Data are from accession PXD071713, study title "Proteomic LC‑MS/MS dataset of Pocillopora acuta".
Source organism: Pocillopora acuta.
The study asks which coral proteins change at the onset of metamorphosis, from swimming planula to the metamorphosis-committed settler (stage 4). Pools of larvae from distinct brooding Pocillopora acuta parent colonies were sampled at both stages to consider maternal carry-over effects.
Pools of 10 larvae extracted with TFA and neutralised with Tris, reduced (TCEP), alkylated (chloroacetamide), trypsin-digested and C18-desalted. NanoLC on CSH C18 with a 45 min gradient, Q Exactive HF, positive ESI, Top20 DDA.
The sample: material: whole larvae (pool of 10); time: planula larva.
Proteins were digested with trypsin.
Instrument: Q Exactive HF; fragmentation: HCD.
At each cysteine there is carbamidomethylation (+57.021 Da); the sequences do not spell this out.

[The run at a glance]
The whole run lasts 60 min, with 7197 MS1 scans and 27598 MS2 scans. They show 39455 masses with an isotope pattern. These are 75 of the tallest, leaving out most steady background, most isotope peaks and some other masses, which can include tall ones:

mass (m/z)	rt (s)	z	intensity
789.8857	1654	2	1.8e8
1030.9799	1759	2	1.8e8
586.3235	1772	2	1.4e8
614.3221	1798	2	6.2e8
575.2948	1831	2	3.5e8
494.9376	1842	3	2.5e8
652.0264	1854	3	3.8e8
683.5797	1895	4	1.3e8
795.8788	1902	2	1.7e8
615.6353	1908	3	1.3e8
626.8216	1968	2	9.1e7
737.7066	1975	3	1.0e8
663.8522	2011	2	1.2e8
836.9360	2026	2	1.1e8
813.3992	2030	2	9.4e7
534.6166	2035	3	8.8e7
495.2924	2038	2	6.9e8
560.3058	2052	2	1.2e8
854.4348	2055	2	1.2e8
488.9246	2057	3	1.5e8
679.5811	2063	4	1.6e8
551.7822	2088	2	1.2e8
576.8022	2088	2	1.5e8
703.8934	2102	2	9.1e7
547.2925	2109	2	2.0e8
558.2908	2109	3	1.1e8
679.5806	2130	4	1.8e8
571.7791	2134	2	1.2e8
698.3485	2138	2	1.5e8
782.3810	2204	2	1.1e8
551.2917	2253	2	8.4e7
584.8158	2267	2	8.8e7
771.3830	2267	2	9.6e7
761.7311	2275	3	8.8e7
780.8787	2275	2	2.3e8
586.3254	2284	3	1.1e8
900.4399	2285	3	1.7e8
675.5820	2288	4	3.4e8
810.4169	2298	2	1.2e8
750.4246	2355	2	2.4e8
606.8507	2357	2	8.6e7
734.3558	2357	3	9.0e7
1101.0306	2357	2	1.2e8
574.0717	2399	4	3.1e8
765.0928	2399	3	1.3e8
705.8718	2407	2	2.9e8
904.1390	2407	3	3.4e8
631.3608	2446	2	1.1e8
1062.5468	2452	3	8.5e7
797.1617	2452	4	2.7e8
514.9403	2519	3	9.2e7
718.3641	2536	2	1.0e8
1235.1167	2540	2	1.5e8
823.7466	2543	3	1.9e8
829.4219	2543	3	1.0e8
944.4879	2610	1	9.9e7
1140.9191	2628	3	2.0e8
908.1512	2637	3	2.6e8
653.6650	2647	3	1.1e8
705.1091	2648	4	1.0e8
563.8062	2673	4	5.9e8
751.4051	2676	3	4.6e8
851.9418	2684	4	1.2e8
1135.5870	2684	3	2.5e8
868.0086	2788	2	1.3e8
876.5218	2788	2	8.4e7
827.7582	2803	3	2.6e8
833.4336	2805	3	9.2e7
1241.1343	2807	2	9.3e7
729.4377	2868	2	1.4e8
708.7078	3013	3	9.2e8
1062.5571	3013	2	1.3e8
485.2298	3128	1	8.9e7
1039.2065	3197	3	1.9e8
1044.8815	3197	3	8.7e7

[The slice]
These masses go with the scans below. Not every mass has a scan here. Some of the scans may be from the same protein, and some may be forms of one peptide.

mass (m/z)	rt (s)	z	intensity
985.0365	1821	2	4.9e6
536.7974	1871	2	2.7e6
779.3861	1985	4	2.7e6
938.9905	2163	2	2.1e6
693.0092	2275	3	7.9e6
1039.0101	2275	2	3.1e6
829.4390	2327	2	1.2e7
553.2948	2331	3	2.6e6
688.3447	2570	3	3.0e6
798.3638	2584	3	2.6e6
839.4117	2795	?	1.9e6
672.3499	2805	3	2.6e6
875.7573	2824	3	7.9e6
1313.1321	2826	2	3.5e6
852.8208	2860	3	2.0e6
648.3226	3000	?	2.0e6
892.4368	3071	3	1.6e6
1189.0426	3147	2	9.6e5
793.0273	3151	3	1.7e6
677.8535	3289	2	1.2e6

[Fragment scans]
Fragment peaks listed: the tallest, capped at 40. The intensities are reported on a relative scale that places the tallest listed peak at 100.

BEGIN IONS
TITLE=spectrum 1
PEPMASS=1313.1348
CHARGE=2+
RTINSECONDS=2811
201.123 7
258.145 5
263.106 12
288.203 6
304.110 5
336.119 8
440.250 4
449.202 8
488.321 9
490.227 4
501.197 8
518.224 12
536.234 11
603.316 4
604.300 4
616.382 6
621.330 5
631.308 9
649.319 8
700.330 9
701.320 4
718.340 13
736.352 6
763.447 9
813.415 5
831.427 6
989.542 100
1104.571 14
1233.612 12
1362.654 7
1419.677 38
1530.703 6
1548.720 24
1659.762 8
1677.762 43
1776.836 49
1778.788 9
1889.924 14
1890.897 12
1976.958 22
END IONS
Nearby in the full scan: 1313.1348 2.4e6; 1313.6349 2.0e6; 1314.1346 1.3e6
Top hit: SLGYDLSIVEEGEEDPEFQSILR
How sure: 0.99
From: Spectrin alpha chain (PMEA_00020439, A0AAU9XBG0, Pocillopora meandrina)
Labelled peaks: 201.123: b2, 258.145: b3, 288.203: y2, 336.119: GYD internal, 449.202: LGYD internal, 488.321: y4, 518.224: b5-H2O, 536.234: b5, 616.382: y5, 631.308: b6-H2O, 649.319: b6, 718.340: b7-H2O, 736.352: b7, 763.447: y6, 831.427: b8-H2O, 989.542: y8, 1104.571: y9, 1233.612: y10, 1362.654: y11, 1419.677: y12, 1530.703: y13-H2O, 1548.720: y13, 1659.762: y14-H2O, 1677.762: y14, 1776.836: y15, 1889.924: y16, 1976.958: y17

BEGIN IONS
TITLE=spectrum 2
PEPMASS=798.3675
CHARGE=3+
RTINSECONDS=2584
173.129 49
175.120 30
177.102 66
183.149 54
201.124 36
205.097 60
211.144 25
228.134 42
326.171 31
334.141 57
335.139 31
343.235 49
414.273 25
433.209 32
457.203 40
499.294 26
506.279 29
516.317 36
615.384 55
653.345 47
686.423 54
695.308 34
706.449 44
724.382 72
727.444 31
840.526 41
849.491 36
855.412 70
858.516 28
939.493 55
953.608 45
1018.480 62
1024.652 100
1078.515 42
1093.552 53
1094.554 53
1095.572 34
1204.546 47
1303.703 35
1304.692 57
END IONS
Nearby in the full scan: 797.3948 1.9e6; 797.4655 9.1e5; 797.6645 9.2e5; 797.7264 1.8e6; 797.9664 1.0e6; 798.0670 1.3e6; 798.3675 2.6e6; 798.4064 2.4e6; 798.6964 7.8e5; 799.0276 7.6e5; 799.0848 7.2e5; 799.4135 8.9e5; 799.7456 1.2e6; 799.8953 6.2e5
Top hit: TVDPNGDGVVSM[Oxidation]GEYMAFMISR at M+1
How sure: 0.70
Other contenders: TVDPN[Deamidated]GDGVVSM[Oxidation]GEYMAFMISR (0.15)
A deamidated peptide is hard to tell from a heavier isotope of the unmodified one.
From: Spectrin alpha chain (PMEA_00020439, A0AAU9XBG0, Pocillopora meandrina)
Labelled peaks for the leading candidate: 173.129: a2, 175.120: y1, 201.124: b2, 334.141: VSM[Oxidation] internal, 433.209: VVSM[Oxidation] internal, 506.279: y4, 653.345: y5, 724.382: y6, 855.412: y7, 1018.480: y8, 1204.546: y10

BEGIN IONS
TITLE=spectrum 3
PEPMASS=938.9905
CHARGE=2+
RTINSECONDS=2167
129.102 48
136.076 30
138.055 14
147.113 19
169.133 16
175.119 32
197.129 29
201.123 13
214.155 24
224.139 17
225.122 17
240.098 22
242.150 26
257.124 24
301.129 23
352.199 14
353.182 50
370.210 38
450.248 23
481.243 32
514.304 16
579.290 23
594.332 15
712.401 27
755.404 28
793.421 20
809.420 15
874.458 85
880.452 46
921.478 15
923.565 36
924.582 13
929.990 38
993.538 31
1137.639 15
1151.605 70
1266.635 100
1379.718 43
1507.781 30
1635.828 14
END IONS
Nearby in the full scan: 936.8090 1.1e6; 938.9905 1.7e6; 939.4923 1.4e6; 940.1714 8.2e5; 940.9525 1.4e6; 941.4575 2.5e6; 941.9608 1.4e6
Top hit: QLQQIDGTLSTIEFQR
How sure: 0.99
From: Uncharacterized protein (pdam_00017865, A0A3M6TD98, Pocillopora damicornis)
Labelled peaks: 175.119: y1, 201.123: LS internal, 214.155: a2, 224.139: b2-H2O, 225.122: b2-NH3, 242.150: b2, 257.124: QQ internal, 352.199: b3-H2O, 353.182: b3-NH3, 370.210: b3, 450.248: y3, 481.243: b4-NH3, 579.290: y4, 793.421: y6, 809.420: y14-H2O^2+, 880.452: y7, 929.990: parent-H2O^2+, 993.538: y8, 1151.605: y10, 1266.635: y11, 1379.718: y12, 1507.781: y13, 1635.828: y14

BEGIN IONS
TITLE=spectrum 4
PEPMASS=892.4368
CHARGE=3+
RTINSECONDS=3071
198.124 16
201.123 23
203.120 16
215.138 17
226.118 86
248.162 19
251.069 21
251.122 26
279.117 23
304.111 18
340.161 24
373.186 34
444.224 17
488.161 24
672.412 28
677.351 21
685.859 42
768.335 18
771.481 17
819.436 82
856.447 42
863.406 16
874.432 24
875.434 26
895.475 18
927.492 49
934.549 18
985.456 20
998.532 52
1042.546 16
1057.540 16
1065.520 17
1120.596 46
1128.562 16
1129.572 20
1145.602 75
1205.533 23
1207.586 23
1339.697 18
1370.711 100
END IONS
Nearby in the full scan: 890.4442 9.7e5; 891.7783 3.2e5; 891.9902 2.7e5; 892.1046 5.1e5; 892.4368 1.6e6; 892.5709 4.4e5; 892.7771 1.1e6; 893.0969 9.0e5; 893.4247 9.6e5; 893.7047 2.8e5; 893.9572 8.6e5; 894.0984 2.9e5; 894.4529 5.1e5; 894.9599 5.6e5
Top hit: FMAATYTFTNGVPQFAASNFFLTK at M+1
How sure: 0.80
Other contenders: FMAATYTFTN[Deamidated]GVPQFAASNFFLTK (0.10)
A deamidated peptide is hard to tell from a heavier isotope of the unmodified one.
From: DNA/RNA non-specific endonuclease/pyrophosphatase/phosphodiesterase domain-containing protein (pdam_00023295, A0A3M6UXW6, Pocillopora damicornis)
Labelled peaks for the leading candidate: 198.124: PQ-CO internal, 215.138: LT internal, 226.118: PQ internal, 248.162: y2, 251.122: a2, 279.117: b2, 373.186: PQF internal, 444.224: PQFA internal, 677.351: y12-NH3^2+, 685.859: y12^2+, 768.335: b7-H2O, 927.492: y8, 998.532: y9, 1145.602: y10, 1205.533: b11, 1370.711: y12

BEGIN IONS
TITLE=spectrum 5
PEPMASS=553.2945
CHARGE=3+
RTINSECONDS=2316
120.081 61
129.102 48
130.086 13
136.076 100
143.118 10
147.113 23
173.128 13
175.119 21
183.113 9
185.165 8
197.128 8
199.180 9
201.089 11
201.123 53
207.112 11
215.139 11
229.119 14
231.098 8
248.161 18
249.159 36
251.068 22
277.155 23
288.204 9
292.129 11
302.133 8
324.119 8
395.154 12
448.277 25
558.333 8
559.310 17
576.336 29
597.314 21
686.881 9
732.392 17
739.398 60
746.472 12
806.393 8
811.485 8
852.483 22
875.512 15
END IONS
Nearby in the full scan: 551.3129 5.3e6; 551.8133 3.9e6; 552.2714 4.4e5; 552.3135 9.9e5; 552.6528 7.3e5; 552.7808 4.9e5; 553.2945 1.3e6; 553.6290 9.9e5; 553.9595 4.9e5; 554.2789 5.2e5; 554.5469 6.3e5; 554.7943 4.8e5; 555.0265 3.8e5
Top hit: LYVTEAELYQSLTK
How sure: 0.99
From: Spectrin alpha chain (PMEA_00020439, A0AAU9XBG0, Pocillopora meandrina)
Labelled peaks: 129.102: y1-H2O, 130.086: y1-NH3, 136.076: Imm-Y, 147.113: y1, 173.128: VT-CO internal, 183.113: VT-H2O internal, 197.128: LT-H2O internal, 201.089: EA internal, 201.123: VT internal, 215.139: LT internal, 231.098: TE internal, 248.161: y2, 249.159: a2, 277.155: b2, 292.129: YQ internal, 302.133: TEA internal, 448.277: y4, 559.310: y5-NH3, 576.336: y5, 739.398: y6, 806.393: b7, 852.483: y7

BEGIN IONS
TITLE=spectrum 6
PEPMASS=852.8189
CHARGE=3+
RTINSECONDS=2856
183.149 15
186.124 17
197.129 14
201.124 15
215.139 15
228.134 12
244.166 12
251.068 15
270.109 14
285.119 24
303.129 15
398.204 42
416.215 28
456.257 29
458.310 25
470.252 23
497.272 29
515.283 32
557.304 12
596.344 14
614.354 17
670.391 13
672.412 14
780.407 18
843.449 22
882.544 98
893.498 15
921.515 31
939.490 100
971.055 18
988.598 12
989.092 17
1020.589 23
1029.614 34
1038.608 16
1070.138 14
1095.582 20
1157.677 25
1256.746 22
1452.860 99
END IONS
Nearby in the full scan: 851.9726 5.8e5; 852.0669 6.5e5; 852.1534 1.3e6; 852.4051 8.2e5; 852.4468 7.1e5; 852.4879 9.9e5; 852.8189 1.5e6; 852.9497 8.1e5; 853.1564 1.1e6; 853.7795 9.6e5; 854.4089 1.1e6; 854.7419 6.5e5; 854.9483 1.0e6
Top hit: no confident match

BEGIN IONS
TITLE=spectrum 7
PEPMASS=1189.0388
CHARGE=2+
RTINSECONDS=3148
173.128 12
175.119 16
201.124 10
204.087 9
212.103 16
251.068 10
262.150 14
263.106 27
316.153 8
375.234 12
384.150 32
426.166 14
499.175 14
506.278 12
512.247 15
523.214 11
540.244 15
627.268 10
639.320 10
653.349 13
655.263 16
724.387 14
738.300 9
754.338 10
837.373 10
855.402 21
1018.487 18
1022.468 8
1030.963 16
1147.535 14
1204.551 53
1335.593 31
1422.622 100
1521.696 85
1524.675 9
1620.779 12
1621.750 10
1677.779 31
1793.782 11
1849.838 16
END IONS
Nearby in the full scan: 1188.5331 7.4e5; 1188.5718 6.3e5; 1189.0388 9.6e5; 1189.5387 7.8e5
Top hit: TVDPNGDGVVSMGEYMAFMISR at M+1
How sure: 0.99
From: Spectrin alpha chain (PMEA_00020439, A0AAU9XBG0, Pocillopora meandrina)
Labelled peaks: 173.128: a2, 175.119: y1, 201.124: b2, 212.103: PN internal, 262.150: y2, 316.153: b3, 375.234: y3, 384.150: DPNG internal, 506.278: y4, 540.244: PNGDGV internal, 653.349: y5, 724.387: y6, 738.300: b8-H2O, 837.373: b9-H2O, 1018.487: y8, 1022.468: y19-NH3^2+, 1030.963: y19^2+, 1147.535: y9, 1204.551: y10, 1335.593: y11, 1422.622: y12, 1521.696: y13, 1620.779: y14, 1677.779: y15, 1849.838: y17

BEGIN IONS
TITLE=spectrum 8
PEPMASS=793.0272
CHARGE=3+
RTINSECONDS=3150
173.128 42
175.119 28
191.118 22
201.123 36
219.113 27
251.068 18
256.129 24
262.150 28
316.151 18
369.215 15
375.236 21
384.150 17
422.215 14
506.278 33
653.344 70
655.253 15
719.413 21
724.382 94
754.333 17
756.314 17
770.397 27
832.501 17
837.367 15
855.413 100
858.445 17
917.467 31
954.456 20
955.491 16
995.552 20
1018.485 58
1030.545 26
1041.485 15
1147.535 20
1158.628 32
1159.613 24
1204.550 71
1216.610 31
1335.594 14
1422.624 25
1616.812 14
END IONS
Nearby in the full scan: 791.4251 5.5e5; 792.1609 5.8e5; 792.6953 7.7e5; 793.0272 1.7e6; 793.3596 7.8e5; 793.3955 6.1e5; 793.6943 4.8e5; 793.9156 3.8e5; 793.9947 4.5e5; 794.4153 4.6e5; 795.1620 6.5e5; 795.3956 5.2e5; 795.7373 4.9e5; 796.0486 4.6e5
Top hit: TVDPNGDGVVSMGEYMAFMISR at M+1
How sure: 0.99
From: Spectrin alpha chain (PMEA_00020439, A0AAU9XBG0, Pocillopora meandrina)
Labelled peaks: 173.128: a2, 175.119: y1, 191.118: AF-CO internal, 201.123: b2, 219.113: AF internal, 262.150: y2, 316.151: b3, 375.236: y3, 384.150: DPNG internal, 506.278: y4, 653.344: y5, 724.382: y6, 756.314: b8, 837.367: b9-H2O, 954.456: b10, 1018.485: y8, 1041.485: b11, 1147.535: y9, 1204.550: y10, 1335.594: y11, 1422.624: y12

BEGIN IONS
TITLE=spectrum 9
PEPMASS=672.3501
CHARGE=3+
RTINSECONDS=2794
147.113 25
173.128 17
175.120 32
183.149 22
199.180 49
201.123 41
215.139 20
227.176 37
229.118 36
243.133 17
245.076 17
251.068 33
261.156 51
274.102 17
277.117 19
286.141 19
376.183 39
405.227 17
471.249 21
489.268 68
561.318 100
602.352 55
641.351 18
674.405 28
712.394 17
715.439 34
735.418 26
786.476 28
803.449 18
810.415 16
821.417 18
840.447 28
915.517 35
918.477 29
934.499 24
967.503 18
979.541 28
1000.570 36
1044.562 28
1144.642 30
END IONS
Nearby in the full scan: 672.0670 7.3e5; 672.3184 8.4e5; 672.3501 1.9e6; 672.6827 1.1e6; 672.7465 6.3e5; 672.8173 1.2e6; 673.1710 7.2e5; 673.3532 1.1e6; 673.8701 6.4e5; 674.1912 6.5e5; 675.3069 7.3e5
Top hit: ILEDLGAQMEEALILDNK
How sure: 0.99
From: Spectrin alpha chain (PMEA_00020439, A0AAU9XBG0, Pocillopora meandrina)
Labelled peaks: 147.113: y1, 199.180: a2, 201.123: DL-CO internal, 215.139: LE-CO internal, 227.176: b2, 229.118: DL internal, 243.133: LE internal, 245.076: ED internal, 261.156: y2, 286.141: DLG internal, 376.183: y3, 471.249: b4, 489.268: y4, 602.352: y5, 641.351: b6, 712.394: b7, 715.439: y6, 786.476: y7, 821.417: y15-H2O^2+, 840.447: b8, 915.517: y8, 1044.562: y9

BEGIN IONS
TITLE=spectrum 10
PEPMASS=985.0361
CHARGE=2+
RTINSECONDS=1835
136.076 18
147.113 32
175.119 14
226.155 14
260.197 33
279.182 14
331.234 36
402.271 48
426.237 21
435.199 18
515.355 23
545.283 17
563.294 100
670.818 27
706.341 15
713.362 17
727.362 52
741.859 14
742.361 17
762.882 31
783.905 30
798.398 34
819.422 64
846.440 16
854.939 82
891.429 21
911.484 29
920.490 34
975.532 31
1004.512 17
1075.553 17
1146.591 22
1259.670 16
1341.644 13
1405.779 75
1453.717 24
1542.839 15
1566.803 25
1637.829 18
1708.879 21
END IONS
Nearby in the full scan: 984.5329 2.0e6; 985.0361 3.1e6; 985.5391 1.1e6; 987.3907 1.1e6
Top hit: no confident match

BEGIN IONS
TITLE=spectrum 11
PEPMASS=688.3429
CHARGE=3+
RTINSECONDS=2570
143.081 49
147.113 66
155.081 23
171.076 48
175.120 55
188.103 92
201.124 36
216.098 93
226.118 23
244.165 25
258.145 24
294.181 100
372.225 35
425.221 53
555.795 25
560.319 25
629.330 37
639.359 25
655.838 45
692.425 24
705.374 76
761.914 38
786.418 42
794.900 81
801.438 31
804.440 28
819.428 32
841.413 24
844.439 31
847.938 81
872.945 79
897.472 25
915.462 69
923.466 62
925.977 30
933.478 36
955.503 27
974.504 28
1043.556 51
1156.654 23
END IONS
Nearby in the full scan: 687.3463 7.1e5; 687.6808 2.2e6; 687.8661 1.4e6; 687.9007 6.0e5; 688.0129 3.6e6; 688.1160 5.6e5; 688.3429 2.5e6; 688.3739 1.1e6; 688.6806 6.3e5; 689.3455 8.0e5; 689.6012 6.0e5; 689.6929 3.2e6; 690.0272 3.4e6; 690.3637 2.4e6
Top hit: NTTGVSEDTLKEFTIMFK at M+2
How sure: 0.95
From: Spectrin alpha chain (PMEA_00020439, A0AAU9XBG0, Pocillopora meandrina)
Labelled peaks: 147.113: y1, 188.103: a2, 216.098: b2, 258.145: KE internal, 294.181: y2, 425.221: y3, 639.359: y5, 786.418: y6, 794.900: y13^2+, 844.439: y14^2+, 872.945: y15^2+, 915.462: y7, 923.466: y16^2+, 1043.556: y8, 1156.654: y9

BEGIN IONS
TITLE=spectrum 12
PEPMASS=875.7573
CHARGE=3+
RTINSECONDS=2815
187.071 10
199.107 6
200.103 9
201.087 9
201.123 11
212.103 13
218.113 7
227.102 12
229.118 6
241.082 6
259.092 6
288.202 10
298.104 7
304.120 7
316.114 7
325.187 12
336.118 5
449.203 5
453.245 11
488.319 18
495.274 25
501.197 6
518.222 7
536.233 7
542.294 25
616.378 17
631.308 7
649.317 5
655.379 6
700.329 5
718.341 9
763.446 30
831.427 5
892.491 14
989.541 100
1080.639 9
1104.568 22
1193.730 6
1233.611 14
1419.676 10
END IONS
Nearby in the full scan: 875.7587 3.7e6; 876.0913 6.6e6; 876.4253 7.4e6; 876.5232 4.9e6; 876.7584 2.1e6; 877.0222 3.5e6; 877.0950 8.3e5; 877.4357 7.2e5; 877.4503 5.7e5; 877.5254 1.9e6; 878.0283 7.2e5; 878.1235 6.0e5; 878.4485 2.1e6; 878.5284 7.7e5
The same neutral mass as scan 1, in a different charge state and at about the same time. The peaks in common include scan 1's y2, y4, y5, y6, y8, y9, y10 and y12.
Top hit: SLGYDLSIVEEGEEDPEFQSILR
How sure: 0.99
From: Spectrin alpha chain (PMEA_00020439, A0AAU9XBG0, Pocillopora meandrina)
Labelled peaks: 187.071: EG internal, 199.107: PE-CO internal, 201.123: b2, 227.102: PE internal, 229.118: DL internal, 241.082: EE-H2O internal, 259.092: EE internal, 288.202: y2, 298.104: EEG-H2O internal, 316.114: EEG internal, 336.118: GYD internal, 449.203: LGYD internal, 488.319: y4, 495.274: y8^2+, 518.222: b5-H2O, 536.233: b5, 616.378: y5, 631.308: b6-H2O, 649.317: b6, 718.341: b7-H2O, 763.446: y6, 831.427: b8-H2O, 892.491: y7, 989.541: y8, 1104.568: y9, 1233.611: y10, 1419.676: y12

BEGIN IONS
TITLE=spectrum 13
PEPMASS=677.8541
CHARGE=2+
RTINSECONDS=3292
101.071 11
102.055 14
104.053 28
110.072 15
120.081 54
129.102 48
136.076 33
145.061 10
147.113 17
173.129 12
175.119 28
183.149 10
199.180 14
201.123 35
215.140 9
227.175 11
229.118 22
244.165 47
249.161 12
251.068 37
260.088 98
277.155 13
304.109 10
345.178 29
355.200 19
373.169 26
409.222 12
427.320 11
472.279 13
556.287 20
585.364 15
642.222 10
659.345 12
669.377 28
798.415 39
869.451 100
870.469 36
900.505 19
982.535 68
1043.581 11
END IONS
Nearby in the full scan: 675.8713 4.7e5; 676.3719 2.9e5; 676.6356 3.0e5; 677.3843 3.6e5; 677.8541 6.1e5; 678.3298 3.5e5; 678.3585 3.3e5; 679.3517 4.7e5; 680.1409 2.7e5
Top hit: SGDILAELFSFR
How sure: 0.99
From: CSN12-like protein (pdam_00000969, A0A3M6T6A6, Pocillopora damicornis)
Labelled peaks: 102.055: Imm-E, 120.081: Imm-F, 145.061: b2, 175.119: y1, 199.180: IL-CO internal, 201.123: DI-CO internal, 227.175: IL internal, 229.118: DI internal, 260.088: b3, 345.178: a4, 373.169: b4, 409.222: y3, 556.287: y4, 669.377: y5, 798.415: y6, 869.451: y7, 982.535: y8

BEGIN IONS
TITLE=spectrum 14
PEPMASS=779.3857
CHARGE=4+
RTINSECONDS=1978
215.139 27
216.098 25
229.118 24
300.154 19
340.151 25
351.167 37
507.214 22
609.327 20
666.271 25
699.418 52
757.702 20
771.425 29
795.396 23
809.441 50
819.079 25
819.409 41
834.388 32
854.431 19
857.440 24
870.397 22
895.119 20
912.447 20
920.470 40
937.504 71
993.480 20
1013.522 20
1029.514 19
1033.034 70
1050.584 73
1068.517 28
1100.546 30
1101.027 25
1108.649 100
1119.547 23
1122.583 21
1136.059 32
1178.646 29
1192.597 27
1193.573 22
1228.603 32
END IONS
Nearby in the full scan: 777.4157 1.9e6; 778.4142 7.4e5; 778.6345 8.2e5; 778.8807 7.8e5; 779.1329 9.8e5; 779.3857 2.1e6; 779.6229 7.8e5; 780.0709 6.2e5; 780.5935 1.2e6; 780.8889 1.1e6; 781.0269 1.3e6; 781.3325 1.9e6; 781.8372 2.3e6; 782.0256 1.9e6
Top hit: unidentified

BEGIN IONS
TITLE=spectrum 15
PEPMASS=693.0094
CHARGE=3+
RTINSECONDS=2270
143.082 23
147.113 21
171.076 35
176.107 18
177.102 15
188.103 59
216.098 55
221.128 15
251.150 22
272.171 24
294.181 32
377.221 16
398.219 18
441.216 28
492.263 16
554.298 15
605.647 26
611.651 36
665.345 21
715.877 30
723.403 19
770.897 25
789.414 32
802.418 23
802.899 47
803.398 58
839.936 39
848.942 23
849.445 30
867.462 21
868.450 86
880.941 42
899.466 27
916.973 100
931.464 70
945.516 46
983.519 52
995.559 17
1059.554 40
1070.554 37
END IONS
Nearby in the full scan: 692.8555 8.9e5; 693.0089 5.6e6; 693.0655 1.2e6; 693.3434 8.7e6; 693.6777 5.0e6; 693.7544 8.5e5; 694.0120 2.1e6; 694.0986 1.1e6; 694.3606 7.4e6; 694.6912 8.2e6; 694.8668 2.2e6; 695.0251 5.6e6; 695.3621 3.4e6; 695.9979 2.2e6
Top hit: NTTGVSEDTLKEFTIM[Oxidation]FK
How sure: 0.99
From: Spectrin alpha chain (PMEA_00020439, A0AAU9XBG0, Pocillopora meandrina)
Labelled peaks: 147.113: y1, 188.103: a2, 216.098: b2, 294.181: y2, 377.221: y3-CH4SO, 441.216: y3, 554.298: y4, 770.897: y13-CH4SO^2+, 802.418: y6, 802.899: y13^2+, 803.398: y13^2+ 13C, 848.942: y15-CH4SO^2+, 849.445: y15-CH4SO^2+ 13C, 867.462: y7-CH4SO, 880.941: y15^2+, 931.464: y7, 995.559: y8-CH4SO, 1059.554: y8

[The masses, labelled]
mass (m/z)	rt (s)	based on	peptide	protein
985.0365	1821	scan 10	unknown	-
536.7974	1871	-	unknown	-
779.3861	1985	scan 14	unknown	-
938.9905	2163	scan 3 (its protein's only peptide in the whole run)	QLQQIDGTLSTIEFQR	Uncharacterized protein (A0A3M6TD98) (rests on one peptide)
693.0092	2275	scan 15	NTTGVSEDTLKEFTIM[Oxidation]FK	Spectrin alpha chain (A0AAU9XBG0)
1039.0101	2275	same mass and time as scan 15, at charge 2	NTTGVSEDTLKEFTIM[Oxidation]FK	Spectrin alpha chain (A0AAU9XBG0)
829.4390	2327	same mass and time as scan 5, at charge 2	LYVTEAELYQSLTK	Spectrin alpha chain (A0AAU9XBG0)
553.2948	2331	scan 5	LYVTEAELYQSLTK	Spectrin alpha chain (A0AAU9XBG0)
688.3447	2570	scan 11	NTTGVSEDTLKEFTIMFK at M+2	Spectrin alpha chain (A0AAU9XBG0)
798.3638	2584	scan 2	TVDPNGDGVVSM[Oxidation]GEYMAFMISR at M+1 (uncertain)	Spectrin alpha chain (A0AAU9XBG0)
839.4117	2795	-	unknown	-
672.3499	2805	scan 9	ILEDLGAQMEEALILDNK	Spectrin alpha chain (A0AAU9XBG0)
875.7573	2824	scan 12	SLGYDLSIVEEGEEDPEFQSILR	Spectrin alpha chain (A0AAU9XBG0)
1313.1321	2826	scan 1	SLGYDLSIVEEGEEDPEFQSILR	Spectrin alpha chain (A0AAU9XBG0)
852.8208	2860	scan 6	unknown	-
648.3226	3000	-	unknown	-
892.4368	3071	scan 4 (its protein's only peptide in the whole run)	FMAATYTFTNGVPQFAASNFFLTK at M+1 (uncertain)	DNA/RNA non-specific endonuclease/pyrophosphatase/phosphodiesterase domain-containing protein (A0A3M6UXW6) (rests on one peptide)
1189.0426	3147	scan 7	TVDPNGDGVVSMGEYMAFMISR at M+1	Spectrin alpha chain (A0AAU9XBG0)
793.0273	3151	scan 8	TVDPNGDGVVSMGEYMAFMISR at M+1	Spectrin alpha chain (A0AAU9XBG0)
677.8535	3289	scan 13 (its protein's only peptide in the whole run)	SGDILAELFSFR	CSN12-like protein (A0A3M6T6A6) (rests on one peptide)

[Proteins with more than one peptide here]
- Scans 1, 2, 5, 7, 8, 9, 11, 12 and 15: 5 peptides of Spectrin alpha chain (PMEA_00020439, A0AAU9XBG0, Pocillopora meandrina). These scans cover residues 2205-2222, 2257-2274, 2295-2339 and 2364-2377 of its 2415 residues.